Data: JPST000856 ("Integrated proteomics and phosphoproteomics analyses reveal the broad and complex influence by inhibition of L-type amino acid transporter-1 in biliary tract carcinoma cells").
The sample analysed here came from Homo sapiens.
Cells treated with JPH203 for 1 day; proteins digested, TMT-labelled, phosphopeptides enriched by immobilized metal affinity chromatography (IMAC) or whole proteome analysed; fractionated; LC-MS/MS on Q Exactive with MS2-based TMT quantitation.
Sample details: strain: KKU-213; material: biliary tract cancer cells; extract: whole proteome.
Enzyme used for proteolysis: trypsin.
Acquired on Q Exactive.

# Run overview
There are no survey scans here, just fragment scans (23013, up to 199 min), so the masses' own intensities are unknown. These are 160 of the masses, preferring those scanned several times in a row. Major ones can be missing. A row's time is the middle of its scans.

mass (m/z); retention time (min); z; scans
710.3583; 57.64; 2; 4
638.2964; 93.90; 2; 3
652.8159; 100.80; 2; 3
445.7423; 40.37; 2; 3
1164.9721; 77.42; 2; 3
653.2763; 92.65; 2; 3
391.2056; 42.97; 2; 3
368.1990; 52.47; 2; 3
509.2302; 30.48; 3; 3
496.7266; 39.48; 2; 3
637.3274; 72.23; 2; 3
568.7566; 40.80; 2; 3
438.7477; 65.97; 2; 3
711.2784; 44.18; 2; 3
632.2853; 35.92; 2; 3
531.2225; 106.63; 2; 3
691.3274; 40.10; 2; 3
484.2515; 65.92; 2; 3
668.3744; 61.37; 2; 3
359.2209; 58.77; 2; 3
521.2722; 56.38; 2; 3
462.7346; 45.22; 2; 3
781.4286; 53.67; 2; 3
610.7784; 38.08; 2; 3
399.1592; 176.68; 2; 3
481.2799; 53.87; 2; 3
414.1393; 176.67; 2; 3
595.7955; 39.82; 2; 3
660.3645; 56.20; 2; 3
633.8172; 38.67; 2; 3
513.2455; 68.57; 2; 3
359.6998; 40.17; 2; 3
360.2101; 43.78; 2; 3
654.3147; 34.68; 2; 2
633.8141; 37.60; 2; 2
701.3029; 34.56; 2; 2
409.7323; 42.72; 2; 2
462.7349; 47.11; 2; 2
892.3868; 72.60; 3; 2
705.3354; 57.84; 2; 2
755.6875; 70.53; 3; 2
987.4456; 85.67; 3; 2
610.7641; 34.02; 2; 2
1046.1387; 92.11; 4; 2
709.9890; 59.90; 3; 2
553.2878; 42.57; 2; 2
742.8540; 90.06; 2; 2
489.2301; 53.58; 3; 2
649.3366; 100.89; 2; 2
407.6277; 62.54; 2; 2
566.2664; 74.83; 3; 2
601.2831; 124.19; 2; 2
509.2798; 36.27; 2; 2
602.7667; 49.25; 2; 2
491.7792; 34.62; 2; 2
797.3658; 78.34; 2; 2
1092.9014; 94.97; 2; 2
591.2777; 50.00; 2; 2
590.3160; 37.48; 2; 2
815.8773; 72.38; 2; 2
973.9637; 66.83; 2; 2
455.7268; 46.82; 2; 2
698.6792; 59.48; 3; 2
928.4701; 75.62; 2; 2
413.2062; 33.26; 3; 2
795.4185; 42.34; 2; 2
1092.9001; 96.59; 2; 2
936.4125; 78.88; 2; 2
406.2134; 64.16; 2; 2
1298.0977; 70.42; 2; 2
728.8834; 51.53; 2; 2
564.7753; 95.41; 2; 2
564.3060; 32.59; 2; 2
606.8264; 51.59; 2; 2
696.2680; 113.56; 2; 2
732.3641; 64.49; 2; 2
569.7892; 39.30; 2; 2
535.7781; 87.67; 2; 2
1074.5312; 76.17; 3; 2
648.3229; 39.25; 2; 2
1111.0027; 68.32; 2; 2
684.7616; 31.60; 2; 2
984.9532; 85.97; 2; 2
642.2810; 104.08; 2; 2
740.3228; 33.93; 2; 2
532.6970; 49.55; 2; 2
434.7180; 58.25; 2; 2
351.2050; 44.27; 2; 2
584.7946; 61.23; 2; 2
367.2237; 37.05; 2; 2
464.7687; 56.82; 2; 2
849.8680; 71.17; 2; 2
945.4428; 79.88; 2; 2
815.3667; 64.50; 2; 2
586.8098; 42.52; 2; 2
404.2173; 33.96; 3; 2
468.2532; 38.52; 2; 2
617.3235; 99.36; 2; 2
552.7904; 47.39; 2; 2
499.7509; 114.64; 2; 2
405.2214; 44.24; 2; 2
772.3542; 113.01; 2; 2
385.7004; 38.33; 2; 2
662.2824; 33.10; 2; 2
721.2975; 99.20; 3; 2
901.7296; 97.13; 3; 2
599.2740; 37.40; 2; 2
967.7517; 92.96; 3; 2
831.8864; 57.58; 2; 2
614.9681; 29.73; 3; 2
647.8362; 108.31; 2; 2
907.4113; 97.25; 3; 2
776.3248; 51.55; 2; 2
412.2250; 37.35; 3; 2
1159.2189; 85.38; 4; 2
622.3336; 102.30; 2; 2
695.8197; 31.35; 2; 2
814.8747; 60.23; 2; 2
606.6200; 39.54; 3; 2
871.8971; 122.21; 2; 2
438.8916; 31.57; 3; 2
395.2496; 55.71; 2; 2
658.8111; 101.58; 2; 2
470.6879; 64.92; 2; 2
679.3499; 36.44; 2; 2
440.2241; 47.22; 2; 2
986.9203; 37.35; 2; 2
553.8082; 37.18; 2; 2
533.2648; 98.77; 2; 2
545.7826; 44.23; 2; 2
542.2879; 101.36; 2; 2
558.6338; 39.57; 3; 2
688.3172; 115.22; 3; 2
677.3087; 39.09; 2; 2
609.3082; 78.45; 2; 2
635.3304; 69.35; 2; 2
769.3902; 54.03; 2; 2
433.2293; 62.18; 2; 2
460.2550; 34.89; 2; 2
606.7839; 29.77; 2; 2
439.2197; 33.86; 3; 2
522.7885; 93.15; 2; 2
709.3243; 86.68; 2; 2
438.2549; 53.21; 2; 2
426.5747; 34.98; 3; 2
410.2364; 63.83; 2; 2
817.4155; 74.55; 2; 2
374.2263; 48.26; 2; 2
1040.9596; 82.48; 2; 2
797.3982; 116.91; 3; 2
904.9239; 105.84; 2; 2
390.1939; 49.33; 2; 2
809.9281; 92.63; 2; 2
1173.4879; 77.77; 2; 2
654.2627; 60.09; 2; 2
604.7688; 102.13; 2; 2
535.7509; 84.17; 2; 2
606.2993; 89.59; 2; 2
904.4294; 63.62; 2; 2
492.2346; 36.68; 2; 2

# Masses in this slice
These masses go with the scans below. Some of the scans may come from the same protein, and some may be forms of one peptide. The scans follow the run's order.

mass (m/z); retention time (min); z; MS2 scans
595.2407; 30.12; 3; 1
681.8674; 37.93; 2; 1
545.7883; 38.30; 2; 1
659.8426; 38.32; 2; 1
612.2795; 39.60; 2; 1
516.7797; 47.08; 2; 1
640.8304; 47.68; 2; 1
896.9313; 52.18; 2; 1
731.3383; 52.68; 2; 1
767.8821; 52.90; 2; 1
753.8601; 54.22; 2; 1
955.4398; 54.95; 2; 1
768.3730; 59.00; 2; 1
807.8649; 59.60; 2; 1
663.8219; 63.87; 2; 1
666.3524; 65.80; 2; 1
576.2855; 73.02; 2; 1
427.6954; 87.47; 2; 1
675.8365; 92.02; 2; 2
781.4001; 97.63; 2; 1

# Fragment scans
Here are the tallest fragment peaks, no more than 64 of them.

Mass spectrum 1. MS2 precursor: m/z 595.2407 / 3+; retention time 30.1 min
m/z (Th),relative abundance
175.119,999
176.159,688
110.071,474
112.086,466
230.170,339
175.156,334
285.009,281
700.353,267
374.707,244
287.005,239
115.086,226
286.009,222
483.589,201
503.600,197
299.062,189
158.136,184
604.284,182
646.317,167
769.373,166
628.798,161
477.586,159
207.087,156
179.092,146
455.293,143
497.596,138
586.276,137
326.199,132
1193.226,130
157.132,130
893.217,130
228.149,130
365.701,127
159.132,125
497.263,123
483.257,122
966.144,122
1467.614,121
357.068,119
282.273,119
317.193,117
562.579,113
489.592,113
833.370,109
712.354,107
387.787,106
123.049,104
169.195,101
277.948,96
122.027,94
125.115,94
Annotated peaks: -
Top hit: no reliable match

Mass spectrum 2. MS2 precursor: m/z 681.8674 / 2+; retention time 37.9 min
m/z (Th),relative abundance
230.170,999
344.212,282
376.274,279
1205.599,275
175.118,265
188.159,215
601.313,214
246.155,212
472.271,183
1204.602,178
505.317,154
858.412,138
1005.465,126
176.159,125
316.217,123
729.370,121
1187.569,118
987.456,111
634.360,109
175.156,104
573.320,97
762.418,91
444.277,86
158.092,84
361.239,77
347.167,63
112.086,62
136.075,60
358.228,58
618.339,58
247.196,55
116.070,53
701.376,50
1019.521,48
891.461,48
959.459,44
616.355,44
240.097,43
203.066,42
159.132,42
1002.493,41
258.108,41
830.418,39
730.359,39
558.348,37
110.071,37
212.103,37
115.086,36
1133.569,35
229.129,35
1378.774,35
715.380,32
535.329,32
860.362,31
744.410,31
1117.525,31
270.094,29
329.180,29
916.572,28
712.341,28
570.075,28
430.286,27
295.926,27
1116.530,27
Annotated peaks: 230.170 = intact tag, 316.217 = a1, 344.212 = b1, 376.274 = y1, 444.277 = a2, 472.271 = b2, 505.317 = y2, 573.320 = a3, 601.313 = b3, 616.355 = y3-H2O, 634.360 = y3, 701.376 = a4, 712.341 = b4-NH3, 729.370 = b4, 744.410 = y4-H2O, 762.418 = y4, 830.418 = a5, 858.412 = b5, 891.461 = y5, 959.459 = a6, 987.456 = b6, 1002.493 = y6-NH3, 1019.521 = y6
Top hit: [TMT6plex]-NQEQEEK[TMT6plex]
Estimated probability: 0.99
Source protein: Kinesin-like protein KIF20B (KIF20B, Q96Q89)

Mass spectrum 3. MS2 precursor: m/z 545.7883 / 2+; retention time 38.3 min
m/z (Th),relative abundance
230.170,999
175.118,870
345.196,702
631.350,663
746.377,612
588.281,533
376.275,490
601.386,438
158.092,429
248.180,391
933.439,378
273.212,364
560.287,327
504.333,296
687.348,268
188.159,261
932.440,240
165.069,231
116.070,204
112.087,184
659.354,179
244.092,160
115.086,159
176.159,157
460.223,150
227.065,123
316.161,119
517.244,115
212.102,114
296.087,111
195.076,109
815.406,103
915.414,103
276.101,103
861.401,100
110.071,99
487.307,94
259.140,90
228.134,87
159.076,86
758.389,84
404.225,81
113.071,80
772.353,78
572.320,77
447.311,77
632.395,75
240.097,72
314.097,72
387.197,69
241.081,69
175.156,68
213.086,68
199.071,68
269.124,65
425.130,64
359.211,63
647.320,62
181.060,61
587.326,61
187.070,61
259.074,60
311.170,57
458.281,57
Annotated peaks: 112.087 = imm. R-NH3, 158.092 = y1-NH3, 175.118 = y1, 228.134 = internal GAV, 230.170 = intact tag, 244.092 = internal DGA, 259.140 = y2-NH3, 316.161 = y3-NH3, 345.196 = b1, 387.197 = y4-NH3, 404.225 = y4, 460.223 = b2, 517.244 = b3, 560.287 = a4, 588.281 = b4, 631.350 = y7, 659.354 = a5, 687.348 = b5, 746.377 = y8, 758.389 = b6, 815.406 = b7
Top hit: [TMT6plex]-N[Deamidated]DGAVAGTR
Estimated probability: 0.99
Source protein: CAP-Gly domain-containing linker protein 1 (CLIP1, P30622) (or a close relative)

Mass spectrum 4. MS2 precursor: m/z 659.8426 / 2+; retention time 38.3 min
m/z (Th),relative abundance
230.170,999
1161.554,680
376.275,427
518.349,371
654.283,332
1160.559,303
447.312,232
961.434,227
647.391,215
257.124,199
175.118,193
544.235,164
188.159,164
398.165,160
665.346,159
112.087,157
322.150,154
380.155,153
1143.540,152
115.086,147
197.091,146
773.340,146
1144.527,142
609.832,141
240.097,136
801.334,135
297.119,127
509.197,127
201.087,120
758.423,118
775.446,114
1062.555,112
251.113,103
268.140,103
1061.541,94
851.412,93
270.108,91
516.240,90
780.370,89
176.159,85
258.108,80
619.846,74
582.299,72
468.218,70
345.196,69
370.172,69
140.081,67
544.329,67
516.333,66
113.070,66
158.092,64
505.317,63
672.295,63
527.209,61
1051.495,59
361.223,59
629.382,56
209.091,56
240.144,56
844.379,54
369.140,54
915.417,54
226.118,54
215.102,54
Annotated peaks: 201.087 = b2, 230.170 = intact tag, 376.275 = y1, 398.165 = b4-H2O, 447.312 = y2, 516.240 = a5, 518.349 = y3, 527.209 = b5-NH3, 544.235 = b5, 629.382 = y4-H2O, 647.391 = y4, 654.283 = b6-H2O, 672.295 = b6, 758.423 = y5-NH3, 773.340 = a7, 775.446 = y5, 801.334 = b7
Top hit: AEQSQQEAAK[TMT6plex]
Estimated probability: 0.98
Source protein: CAP-Gly domain-containing linker protein 1 (CLIP1, P30622)

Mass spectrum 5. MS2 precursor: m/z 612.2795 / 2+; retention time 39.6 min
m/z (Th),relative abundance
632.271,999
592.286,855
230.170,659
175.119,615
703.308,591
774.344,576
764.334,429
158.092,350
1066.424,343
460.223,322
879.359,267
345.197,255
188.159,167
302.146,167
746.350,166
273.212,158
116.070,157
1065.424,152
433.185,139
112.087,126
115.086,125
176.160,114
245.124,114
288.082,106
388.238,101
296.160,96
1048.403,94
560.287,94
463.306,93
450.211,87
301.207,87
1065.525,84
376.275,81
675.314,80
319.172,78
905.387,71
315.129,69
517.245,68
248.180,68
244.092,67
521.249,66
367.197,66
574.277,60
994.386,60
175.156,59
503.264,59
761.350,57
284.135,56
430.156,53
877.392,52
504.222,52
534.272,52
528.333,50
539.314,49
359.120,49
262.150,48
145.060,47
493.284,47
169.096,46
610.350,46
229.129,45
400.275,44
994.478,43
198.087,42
Annotated peaks: 112.087 = imm. R-NH3, 145.060 = internal GS, 158.092 = y1-NH3, 175.119 = y1, 230.170 = intact tag, 244.092 = internal GDA, 245.124 = y2-NH3, 262.150 = y2, 288.082 = internal DGD, 302.146 = y3-NH3, 315.129 = internal GDAA, 319.172 = y3, 345.197 = b1, 359.120 = internal DGDA, 433.185 = y4-NH3, 450.211 = y4, 460.223 = b2, 504.222 = y5-NH3, 517.245 = b3, 521.249 = y5, 574.277 = y6-H2O, 592.286 = y6, 632.271 = b4, 675.314 = a5, 703.308 = b5, 746.350 = a6, 764.334 = y8, 774.344 = b6, 877.392 = a7, 879.359 = y9, 905.387 = b7
Top hit: [TMT6plex]-DDGDAAMGSR
Estimated probability: 0.99
Source protein: Enhancer of mRNA-decapping protein 4 (EDC4, Q6P2E9)

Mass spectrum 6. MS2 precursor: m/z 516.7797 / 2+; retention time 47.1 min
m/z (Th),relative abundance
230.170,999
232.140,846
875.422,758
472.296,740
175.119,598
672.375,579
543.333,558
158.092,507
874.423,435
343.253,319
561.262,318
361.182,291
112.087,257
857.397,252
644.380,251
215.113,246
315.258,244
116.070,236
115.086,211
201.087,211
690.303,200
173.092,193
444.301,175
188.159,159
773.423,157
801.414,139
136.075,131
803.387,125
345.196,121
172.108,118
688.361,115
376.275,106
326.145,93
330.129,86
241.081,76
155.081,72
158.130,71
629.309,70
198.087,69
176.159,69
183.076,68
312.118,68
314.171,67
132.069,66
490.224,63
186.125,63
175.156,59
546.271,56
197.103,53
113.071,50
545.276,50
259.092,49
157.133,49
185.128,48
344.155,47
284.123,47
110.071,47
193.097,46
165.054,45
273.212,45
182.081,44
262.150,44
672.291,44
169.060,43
Annotated peaks: 112.087 = imm. R-NH3, 158.092 = y1-NH3, 173.092 = internal EA-CO, 175.119 = y1, 183.076 = internal EA-H2O, 201.087 = internal EA, 215.113 = y2-NH3, 230.170 = intact tag, 232.140 = y2, 241.081 = internal EE-H2O, 259.092 = internal EE, 312.118 = internal EAE-H2O, 315.258 = a1, 330.129 = internal EAE, 343.253 = b1, 344.155 = y3-NH3, 361.182 = y3, 444.301 = a2, 472.296 = b2, 490.224 = y4, 543.333 = b3, 561.262 = y5, 644.380 = a4, 672.291 = y6-H2O, 672.375 = b4, 690.303 = y6, 773.423 = a5, 801.414 = b5
Top hit: [TMT6plex]-LEAEEGR
Estimated probability: 0.99
Source protein: Ladinin-1 (LAD1, O00515)

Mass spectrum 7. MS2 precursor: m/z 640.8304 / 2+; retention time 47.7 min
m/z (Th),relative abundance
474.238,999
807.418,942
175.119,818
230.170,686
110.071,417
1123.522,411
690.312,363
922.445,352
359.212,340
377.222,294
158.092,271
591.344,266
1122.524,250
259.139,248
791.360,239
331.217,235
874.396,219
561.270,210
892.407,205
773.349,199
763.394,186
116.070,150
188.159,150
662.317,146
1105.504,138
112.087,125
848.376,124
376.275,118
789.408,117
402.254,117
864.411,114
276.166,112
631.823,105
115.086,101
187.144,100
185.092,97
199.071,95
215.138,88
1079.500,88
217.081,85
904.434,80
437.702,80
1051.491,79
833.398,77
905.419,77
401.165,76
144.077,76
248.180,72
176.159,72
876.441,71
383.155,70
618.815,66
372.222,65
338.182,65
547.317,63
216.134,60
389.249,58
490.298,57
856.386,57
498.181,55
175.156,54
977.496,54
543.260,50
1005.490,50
Annotated peaks: 112.087 = imm. R-NH3, 158.092 = y1-NH3, 175.119 = y1, 187.144 = internal TL-CO, 199.071 = internal SE-H2O, 215.138 = internal TL, 217.081 = internal SE, 230.170 = intact tag, 259.139 = y2-NH3, 276.166 = y2, 331.217 = a1, 359.212 = b1, 372.222 = y3-NH3, 389.249 = y3, 474.238 = b2, 490.298 = y4, 543.260 = b3-H2O, 561.270 = b3, 591.344 = y5, 631.823 = parent-H2O++, 662.317 = a4, 690.312 = b4, 773.349 = b5-H2O, 789.408 = y7-H2O, 791.360 = b5, 807.418 = y7, 864.411 = a6, 874.396 = b6-H2O, 892.407 = b6, 904.434 = y8-H2O, 905.419 = y8-NH3, 922.445 = y8, 977.496 = a7, 1005.490 = b7
Top hit: [TMT6plex]-EN[Deamidated]SETTLTR
Estimated probability: 0.99
Source protein: Ladinin-1 (LAD1, O00515)

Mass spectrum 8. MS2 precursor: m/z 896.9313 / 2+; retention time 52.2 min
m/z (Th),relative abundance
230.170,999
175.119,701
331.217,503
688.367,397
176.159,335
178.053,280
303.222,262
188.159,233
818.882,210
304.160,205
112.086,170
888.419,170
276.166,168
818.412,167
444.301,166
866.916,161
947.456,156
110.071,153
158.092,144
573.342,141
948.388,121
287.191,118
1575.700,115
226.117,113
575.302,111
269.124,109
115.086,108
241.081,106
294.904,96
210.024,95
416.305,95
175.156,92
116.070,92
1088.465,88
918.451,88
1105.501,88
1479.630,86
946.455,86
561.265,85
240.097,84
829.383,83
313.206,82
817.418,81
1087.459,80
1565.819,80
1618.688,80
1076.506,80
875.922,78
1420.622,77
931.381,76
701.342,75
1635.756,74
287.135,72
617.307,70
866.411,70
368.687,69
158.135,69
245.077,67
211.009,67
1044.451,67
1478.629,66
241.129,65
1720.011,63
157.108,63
Annotated peaks: 112.086 = imm. R-NH3, 157.108 = y1-H2O, 158.092 = y1-NH3, 175.119 = y1, 230.170 = intact tag, 287.135 = y2-NH3, 303.222 = a1, 304.160 = y2, 331.217 = b1, 416.305 = a2, 444.301 = b2, 573.342 = b3, 688.367 = b4, 817.418 = b5, 829.383 = y6-NH3, 946.455 = b6, 947.456 = b6 isotope, 1087.459 = y8-NH3, 1088.465 = y8-NH3 isotope
Top hit: [TMT6plex]-TLEDEEEQERER at M+1
Estimated probability: 0.99
Source protein: Ladinin-1 (LAD1, O00515)

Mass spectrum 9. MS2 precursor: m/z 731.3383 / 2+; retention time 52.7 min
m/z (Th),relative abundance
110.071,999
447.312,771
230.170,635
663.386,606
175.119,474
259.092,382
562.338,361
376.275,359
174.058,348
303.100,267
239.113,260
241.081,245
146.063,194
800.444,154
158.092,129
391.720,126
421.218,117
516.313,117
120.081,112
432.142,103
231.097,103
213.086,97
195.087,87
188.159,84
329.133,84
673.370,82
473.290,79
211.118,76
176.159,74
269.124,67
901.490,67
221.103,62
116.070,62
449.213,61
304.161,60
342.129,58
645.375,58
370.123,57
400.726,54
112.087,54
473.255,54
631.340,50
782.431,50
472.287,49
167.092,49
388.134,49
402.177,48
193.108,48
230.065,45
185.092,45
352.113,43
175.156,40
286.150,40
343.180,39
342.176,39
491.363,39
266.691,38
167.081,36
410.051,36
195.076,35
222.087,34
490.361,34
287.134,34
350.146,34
Annotated peaks: 110.071 = imm. H, 146.063 = a1, 174.058 = b1, 211.118 = internal TH-CO, 213.086 = internal ET-H2O, 221.103 = internal TH-H2O, 230.170 = intact tag, 231.097 = internal ET, 239.113 = internal TH, 241.081 = internal EE-H2O, 259.092 = internal EE, 303.100 = b2, 370.123 = internal EEE-H2O, 376.275 = y1, 388.134 = internal EEE, 391.720 = y5-H2O++, 400.726 = y5++, 432.142 = b3, 447.312 = y2, 562.338 = y3, 645.375 = y4-H2O, 663.386 = y4, 782.431 = y5-H2O, 800.444 = y5, 901.490 = y6
Top hit: [Acetyl]-MEEETHTDAK[TMT6plex]
Estimated probability: 0.99
Source protein: Exosome complex component RRP46 (EXOSC5, Q9NQT4)

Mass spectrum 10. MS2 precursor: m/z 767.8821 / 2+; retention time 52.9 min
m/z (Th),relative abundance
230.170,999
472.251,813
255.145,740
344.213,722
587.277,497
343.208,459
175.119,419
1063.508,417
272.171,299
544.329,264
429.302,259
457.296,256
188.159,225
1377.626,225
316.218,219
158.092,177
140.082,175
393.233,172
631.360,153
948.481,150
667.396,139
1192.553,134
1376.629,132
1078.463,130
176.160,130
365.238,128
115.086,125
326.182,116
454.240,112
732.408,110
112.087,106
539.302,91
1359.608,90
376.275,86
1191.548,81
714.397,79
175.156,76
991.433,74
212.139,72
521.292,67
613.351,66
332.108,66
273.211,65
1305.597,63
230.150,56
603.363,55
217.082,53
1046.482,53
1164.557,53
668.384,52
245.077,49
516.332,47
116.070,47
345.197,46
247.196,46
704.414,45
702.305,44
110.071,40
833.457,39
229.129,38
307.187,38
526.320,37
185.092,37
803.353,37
Annotated peaks: 112.087 = imm. R-NH3, 158.092 = y1-NH3, 175.119 = y1, 217.082 = internal TD, 230.170 = intact tag, 245.077 = internal DE, 255.145 = y2-NH3, 272.171 = y2, 316.218 = a1, 326.182 = y3-NH3, 332.108 = internal TDD, 343.208 = y3, 344.213 = b1, 429.302 = a2, 454.240 = y4-H2O, 457.296 = b2, 472.251 = y4, 516.332 = a3, 526.320 = b3-H2O, 544.329 = b3, 587.277 = y5, 603.363 = a4, 613.351 = b4-H2O, 631.360 = b4, 702.305 = y6, 704.414 = a5, 714.397 = b5-H2O, 732.408 = b5, 803.353 = y7, 833.457 = b6, 948.481 = b7, 991.433 = y9, 1046.482 = b8-NH3, 1063.508 = b8, 1078.463 = y10, 1164.557 = a9, 1191.548 = y11, 1192.553 = b9
Top hit: [TMT6plex]-NLSSTTDDEAPR
Estimated probability: 0.99
Source protein: Ladinin-1 (LAD1, O00515)

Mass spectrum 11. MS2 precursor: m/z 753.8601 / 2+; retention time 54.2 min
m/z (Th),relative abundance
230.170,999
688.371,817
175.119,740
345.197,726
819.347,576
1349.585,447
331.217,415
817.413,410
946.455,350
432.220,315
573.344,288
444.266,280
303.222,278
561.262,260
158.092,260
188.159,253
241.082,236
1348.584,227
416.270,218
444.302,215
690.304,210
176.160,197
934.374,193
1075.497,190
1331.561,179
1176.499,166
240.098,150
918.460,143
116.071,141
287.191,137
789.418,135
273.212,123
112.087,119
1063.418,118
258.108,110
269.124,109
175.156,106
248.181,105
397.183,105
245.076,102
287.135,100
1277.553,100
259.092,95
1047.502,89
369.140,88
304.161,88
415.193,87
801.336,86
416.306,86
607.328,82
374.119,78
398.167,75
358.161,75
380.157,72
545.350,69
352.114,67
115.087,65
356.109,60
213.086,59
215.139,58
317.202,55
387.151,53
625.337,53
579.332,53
Annotated peaks: 112.087 = imm. R-NH3, 158.092 = y1-NH3, 175.119 = y1, 230.170 = intact tag, 240.098 = internal EQ-H2O, 241.082 = internal EE-H2O, 245.076 = internal ED, 258.108 = internal EQ, 259.092 = internal EE, 287.135 = y2-NH3, 303.222 = a1, 304.161 = y2, 331.217 = b1, 356.109 = internal EDE-H2O, 358.161 = internal LED, 369.140 = internal EEQ-H2O, 374.119 = internal EDE, 387.151 = internal EEQ, 415.193 = y3-NH3, 416.306 = a2, 432.220 = y3, 444.302 = b2, 545.350 = a3, 561.262 = y4, 573.344 = b3, 688.371 = b4, 690.304 = y5, 789.418 = a5, 801.336 = y6-H2O, 817.413 = b5, 819.347 = y6, 918.460 = a6, 934.374 = y7, 946.455 = b6, 1047.502 = a7, 1063.418 = y8, 1075.497 = b7, 1176.499 = y9
Top hit: [TMT6plex]-TLEDEEEQER
Estimated probability: 0.99
Source protein: Ladinin-1 (LAD1, O00515)

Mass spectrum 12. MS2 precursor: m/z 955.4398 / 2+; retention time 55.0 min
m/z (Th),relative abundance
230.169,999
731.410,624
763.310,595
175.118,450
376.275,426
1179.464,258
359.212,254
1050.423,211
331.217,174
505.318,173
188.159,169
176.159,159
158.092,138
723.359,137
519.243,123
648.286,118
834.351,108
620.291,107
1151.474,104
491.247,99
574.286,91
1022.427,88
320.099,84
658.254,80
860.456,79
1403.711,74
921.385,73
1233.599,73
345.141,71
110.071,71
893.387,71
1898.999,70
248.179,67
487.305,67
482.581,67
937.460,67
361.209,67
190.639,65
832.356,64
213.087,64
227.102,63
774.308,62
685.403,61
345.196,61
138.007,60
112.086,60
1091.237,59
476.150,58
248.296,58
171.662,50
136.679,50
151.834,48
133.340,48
Annotated peaks: 227.102 = internal EP, 230.169 = intact tag, 331.217 = a1, 359.212 = b1, 376.275 = y1, 487.305 = y2-H2O, 491.247 = a2, 505.318 = y2, 519.243 = b2, 574.286 = y8++, 620.291 = a3, 648.286 = b3, 731.410 = y4, 763.310 = b4, 834.351 = b5, 860.456 = y5, 893.387 = a6, 921.385 = b6, 1022.427 = a7, 1050.423 = b7, 1151.474 = a8, 1179.464 = b8
Top hit: [TMT6plex]-EC[Carbamidomethyl]EDASEEPEEK[TMT6plex]
Estimated probability: 0.99
Source protein: Large neutral amino acids transporter small subunit 4 (SLC43A2, Q8N370)

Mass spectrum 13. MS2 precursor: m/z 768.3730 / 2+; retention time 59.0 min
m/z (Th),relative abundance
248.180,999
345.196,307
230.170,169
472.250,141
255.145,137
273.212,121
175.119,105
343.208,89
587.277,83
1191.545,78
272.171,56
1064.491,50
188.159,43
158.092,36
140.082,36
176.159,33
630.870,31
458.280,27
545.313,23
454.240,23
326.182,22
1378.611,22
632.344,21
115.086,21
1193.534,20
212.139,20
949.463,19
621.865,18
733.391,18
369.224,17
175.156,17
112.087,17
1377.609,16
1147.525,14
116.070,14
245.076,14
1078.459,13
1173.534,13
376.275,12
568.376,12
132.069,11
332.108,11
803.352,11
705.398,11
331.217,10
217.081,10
Against scan 10, the neutral mass is about 0.98 Da heavier. Recurring here: scan 10's y1, y2, y3, y4, y5, y7, y10 and y11. Moved by the same mass: scan 10's b1 to 345.196, b2 to 458.280, b3 to 545.313, b4 to 632.344, b5 to 733.391.
Annotated peaks: 112.087 = imm. R-NH3, 158.092 = y1-NH3, 175.119 = y1, 217.081 = internal TD, 230.170 = intact tag, 245.076 = internal DE, 255.145 = y2-NH3, 272.171 = y2, 326.182 = y3-NH3, 332.108 = internal TDD, 343.208 = y3, 345.196 = b1, 454.240 = y4-H2O, 458.280 = b2, 472.250 = y4, 545.313 = b3, 587.277 = y5, 632.344 = b4, 705.398 = a5, 733.391 = b5, 803.352 = y7, 949.463 = b7, 1064.491 = b8, 1078.459 = y10, 1173.534 = y11-H2O, 1191.545 = y11, 1193.534 = b9
Top hit: [TMT6plex]-N[Deamidated]LSSTTDDEAPR
Estimated probability: 0.99
Source protein: Ladinin-1 (LAD1, O00515)

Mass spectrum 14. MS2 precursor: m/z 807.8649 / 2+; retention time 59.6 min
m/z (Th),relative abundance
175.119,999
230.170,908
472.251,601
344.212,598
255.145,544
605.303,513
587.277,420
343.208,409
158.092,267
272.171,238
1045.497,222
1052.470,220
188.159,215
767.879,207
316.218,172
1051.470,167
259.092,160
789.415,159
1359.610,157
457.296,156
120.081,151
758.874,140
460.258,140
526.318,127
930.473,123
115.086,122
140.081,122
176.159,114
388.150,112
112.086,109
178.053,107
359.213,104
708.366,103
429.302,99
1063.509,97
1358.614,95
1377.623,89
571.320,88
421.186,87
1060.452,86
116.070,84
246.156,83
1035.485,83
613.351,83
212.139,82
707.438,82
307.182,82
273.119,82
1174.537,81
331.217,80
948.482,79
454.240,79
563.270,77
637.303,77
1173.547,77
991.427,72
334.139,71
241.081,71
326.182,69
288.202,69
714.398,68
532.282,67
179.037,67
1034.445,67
Compared with scan 10, the neutral mass is about 79.97 Da heavier. Shared peaks include that scan's b1, b2, y1, y2, y3, y4, y5 and y9.
Annotated peaks: 112.086 = imm. R-NH3, 158.092 = y1-NH3, 175.119 = y1, 230.170 = intact tag, 255.145 = y2-NH3, 272.171 = y2, 316.218 = a1, 326.182 = y3-NH3, 343.208 = y3, 344.212 = b1, 429.302 = a2, 454.240 = y4-H2O, 457.296 = b2, 472.251 = y4, 526.318 = b3-H3PO4, 587.277 = y5, 613.351 = b4-H3PO4, 714.398 = b5-H3PO4, 758.874 = parent-H3PO4++, 930.473 = b7-H3PO4, 991.427 = y9, 1045.497 = b8-H3PO4, 1060.452 = y10-H3PO4, 1174.537 = b9-H3PO4
Top hit: [TMT6plex]-NLS[Phospho]STTDDEAPR
Estimated probability: 0.95
Source protein: Ladinin-1 (LAD1, O00515)

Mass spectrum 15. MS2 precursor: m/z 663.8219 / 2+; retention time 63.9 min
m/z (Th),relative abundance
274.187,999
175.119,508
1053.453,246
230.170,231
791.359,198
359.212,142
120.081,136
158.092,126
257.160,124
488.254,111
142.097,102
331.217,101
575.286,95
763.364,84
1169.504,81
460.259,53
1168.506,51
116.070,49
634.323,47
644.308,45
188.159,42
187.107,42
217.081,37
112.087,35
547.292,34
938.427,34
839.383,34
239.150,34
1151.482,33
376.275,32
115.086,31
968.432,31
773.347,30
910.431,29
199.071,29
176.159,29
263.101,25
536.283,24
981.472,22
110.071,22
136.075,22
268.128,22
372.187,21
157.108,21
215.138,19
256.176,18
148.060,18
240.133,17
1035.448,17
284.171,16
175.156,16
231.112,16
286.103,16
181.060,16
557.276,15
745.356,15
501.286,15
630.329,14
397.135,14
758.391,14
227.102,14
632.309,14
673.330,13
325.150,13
Annotated peaks: 112.087 = imm. R-NH3, 120.081 = imm. F, 157.108 = y1-H2O, 158.092 = y1-NH3, 175.119 = y1, 199.071 = internal ES-H2O, 217.081 = internal ES, 230.170 = intact tag, 256.176 = y2-H2O, 257.160 = y2-NH3, 263.101 = internal FD, 274.187 = y2, 331.217 = a1, 359.212 = b1, 372.187 = y3-NH3, 460.259 = a2, 488.254 = b2, 536.283 = y4, 547.292 = a3, 557.276 = b3-H2O, 575.286 = b3, 644.308 = b4-H2O, 763.364 = a5, 773.347 = b5-H2O, 791.359 = b5, 839.383 = y7, 910.431 = a6, 938.427 = b6, 968.432 = y8, 1035.448 = b7-H2O, 1053.453 = b7
Top hit: [TMT6plex]-EESSEFDVR
Estimated probability: 0.99
Source protein: Nucleolus and neural progenitor protein (NEPRO, Q6NW34)

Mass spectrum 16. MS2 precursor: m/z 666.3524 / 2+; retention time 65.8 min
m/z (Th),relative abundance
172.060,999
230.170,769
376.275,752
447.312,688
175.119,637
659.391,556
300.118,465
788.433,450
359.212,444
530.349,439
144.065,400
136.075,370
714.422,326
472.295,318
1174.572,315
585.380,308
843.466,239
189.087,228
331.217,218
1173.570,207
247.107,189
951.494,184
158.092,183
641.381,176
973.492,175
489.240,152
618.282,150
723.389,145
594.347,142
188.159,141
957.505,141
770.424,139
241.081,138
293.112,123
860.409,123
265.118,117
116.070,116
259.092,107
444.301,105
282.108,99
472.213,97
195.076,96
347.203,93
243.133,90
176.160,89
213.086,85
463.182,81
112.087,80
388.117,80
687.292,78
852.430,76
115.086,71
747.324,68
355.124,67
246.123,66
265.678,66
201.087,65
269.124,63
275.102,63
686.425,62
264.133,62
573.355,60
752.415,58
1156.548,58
Annotated peaks: 112.087 = imm. R-NH3, 158.092 = y1-NH3, 175.119 = y1, 230.170 = intact tag, 331.217 = a1, 359.212 = b1, 444.301 = a2, 472.213 = y4-NH3, 472.295 = b2, 489.240 = y4, 585.380 = b3, 618.282 = y5, 686.425 = a4, 714.422 = b4, 747.324 = y6, 843.466 = b5, 860.409 = y7, 957.505 = b6, 973.492 = y8
Top hit: [TMT6plex]-EILEENAER
Estimated probability: 0.99
Source protein: Kinesin-like protein KIF20B (KIF20B, Q96Q89)

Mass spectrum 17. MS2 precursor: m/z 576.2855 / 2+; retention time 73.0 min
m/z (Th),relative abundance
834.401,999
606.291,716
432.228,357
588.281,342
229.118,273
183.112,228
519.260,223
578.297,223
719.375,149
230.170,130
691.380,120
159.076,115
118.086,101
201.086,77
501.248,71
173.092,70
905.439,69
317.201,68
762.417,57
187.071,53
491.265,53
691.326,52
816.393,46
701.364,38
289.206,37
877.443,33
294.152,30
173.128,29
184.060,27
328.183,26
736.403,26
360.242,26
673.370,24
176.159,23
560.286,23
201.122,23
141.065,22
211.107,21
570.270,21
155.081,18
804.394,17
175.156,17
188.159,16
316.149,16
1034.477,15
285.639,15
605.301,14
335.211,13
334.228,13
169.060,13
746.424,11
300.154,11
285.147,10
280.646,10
Annotated peaks: 118.086 = y1, 159.076 = internal DA-CO, 173.092 = internal AE-CO, 173.128 = internal SL-CO, 183.112 = internal SL-H2O, 187.071 = internal DA, 201.086 = internal AE, 201.122 = internal SL, 229.118 = y2-H2O, 230.170 = intact tag, 289.206 = a1, 300.154 = y3-H2O, 316.149 = internal SLD, 317.201 = b1, 432.228 = b2, 491.265 = a3, 501.248 = b3-H2O, 519.260 = b3, 578.297 = a4, 588.281 = b4-H2O, 606.291 = b4, 691.380 = a5, 701.364 = b5-H2O, 719.375 = b5, 816.393 = b6-H2O, 834.401 = b6, 877.443 = a7, 905.439 = b7, 1034.477 = b8
Top hit: [TMT6plex]-SDSSLDAEV
Estimated probability: 0.99
Source protein: Ladinin-1 (LAD1, O00515)

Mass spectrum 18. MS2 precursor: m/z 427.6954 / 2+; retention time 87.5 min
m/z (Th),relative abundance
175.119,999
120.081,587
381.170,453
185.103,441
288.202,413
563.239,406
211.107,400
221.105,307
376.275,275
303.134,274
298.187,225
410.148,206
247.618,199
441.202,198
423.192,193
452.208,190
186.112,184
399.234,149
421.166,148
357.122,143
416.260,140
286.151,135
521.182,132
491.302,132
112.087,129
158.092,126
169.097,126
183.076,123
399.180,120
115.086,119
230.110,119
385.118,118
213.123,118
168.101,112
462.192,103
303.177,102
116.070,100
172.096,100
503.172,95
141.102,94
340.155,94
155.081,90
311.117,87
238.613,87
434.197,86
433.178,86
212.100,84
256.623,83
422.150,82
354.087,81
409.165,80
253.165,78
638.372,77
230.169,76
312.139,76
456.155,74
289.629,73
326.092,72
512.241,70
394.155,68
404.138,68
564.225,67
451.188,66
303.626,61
Annotated peaks: -
Top hit: unidentified

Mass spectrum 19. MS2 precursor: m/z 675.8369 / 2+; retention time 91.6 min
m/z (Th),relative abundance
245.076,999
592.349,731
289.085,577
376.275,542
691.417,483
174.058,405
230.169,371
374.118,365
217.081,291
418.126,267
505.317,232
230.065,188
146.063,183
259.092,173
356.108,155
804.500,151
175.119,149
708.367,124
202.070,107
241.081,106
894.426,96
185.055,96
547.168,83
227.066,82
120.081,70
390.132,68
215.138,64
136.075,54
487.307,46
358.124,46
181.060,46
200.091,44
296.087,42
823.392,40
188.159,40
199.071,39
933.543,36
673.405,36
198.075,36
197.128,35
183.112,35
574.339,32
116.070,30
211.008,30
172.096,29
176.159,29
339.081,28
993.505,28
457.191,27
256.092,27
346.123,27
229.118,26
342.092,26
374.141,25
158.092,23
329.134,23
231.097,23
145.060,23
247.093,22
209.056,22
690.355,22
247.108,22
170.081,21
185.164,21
Annotated peaks: 146.063 = a1, 174.058 = b1, 199.071 = internal SE-H2O, 217.081 = internal SE, 227.066 = internal DE-H2O, 230.169 = intact tag, 231.097 = internal EE-CO, 241.081 = internal EE-H2O, 245.076 = internal DE, 259.092 = internal EE, 289.085 = b2, 356.108 = internal DEE-H2O, 374.118 = internal DEE, 376.275 = y1, 390.132 = a3, 418.126 = b3, 487.307 = y2-H2O, 505.317 = y2, 547.168 = b4, 574.339 = y3-H2O, 592.349 = y3, 673.405 = y4-H2O, 691.417 = y4, 804.500 = y5, 933.543 = y6
Top hit: [Acetyl]-MDEEIVSEK[TMT6plex]
Estimated probability: 0.99
Source protein: Sodium/hydrogen exchanger 6 (SLC9A6, Q92581)

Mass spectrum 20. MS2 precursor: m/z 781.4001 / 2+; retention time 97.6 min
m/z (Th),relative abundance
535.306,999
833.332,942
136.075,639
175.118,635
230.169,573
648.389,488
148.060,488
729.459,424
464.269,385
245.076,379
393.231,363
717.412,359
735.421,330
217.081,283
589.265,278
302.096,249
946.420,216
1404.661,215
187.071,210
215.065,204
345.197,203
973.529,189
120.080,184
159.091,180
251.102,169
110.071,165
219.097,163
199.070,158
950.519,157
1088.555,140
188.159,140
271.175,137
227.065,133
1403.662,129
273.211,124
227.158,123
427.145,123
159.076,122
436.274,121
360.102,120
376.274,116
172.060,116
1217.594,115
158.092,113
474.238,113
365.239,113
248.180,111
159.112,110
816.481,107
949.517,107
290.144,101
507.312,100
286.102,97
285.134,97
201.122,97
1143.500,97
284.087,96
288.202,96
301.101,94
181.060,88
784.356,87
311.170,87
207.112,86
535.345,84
Annotated peaks: 158.092 = y1-NH3, 175.118 = y1, 230.169 = intact tag, 271.175 = y2-NH3, 288.202 = y2, 345.197 = b1, 360.102 = internal DED, 474.238 = b2, 589.265 = b3, 729.459 = y6, 833.332 = b5, 946.420 = b6, 973.529 = y8, 1088.555 = y9, 1143.500 = b8-H2O, 1217.594 = y10
Top hit: [TMT6plex]-DEDEDIQSILR
Estimated probability: 0.99
Source protein: Ladinin-1 (LAD1, O00515)

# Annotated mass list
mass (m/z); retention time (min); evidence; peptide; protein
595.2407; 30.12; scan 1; unlabelled; -
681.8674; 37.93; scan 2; [TMT6plex]-NQEQEEK[TMT6plex]; KIF20B
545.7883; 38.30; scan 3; [TMT6plex]-N[Deamidated]DGAVAGTR; CLIP1 (or a close relative)
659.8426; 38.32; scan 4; AEQSQQEAAK[TMT6plex]; CLIP1
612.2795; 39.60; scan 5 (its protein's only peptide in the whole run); [TMT6plex]-DDGDAAMGSR; EDC4 (rests on one peptide)
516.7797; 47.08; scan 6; [TMT6plex]-LEAEEGR; LAD1
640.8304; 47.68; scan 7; [TMT6plex]-EN[Deamidated]SETTLTR; LAD1
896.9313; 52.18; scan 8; [TMT6plex]-TLEDEEEQERER at M+1; LAD1
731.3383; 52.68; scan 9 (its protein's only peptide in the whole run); [Acetyl]-MEEETHTDAK[TMT6plex]; EXOSC5 (rests on one peptide)
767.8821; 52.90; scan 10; [TMT6plex]-NLSSTTDDEAPR; LAD1
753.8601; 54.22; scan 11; [TMT6plex]-TLEDEEEQER; LAD1
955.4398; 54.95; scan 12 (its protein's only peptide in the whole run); [TMT6plex]-EC[Carbamidomethyl]EDASEEPEEK[TMT6plex]; SLC43A2 (rests on one peptide)
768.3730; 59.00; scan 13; [TMT6plex]-N[Deamidated]LSSTTDDEAPR; LAD1
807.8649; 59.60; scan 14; [TMT6plex]-NLS[Phospho]STTDDEAPR; LAD1
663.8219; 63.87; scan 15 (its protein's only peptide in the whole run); [TMT6plex]-EESSEFDVR; NEPRO (rests on one peptide)
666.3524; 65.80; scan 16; [TMT6plex]-EILEENAER; KIF20B
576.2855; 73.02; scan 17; [TMT6plex]-SDSSLDAEV; LAD1
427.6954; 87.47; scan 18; unlabelled; -
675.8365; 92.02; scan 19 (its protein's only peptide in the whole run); [Acetyl]-MDEEIVSEK[TMT6plex]; SLC9A6 (rests on one peptide)
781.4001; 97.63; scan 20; [TMT6plex]-DEDEDIQSILR; LAD1

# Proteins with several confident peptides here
- Scans 2 and 16: 2 peptides of Kinesin-like protein KIF20B (KIF20B, Q96Q89). These scans cover residues 629-637 and 954-960 of its 1820 residues.
- Scans 3 and 4: 2 peptides of CAP-Gly domain-containing linker protein 1 (CLIP1, P30622). These scans cover residues 253-261 and 986-995 of its 1438 residues. 1 of the peptides could also come from a close relative.
- Scans 6, 7, 8, 10, 11, 13, 14, 17 and 20: 7 peptides of Ladinin-1 (LAD1, O00515). These scans cover residues 19-30, 36-47, 80-90, 113-119, 383-391 and 509-517 of its 517 residues.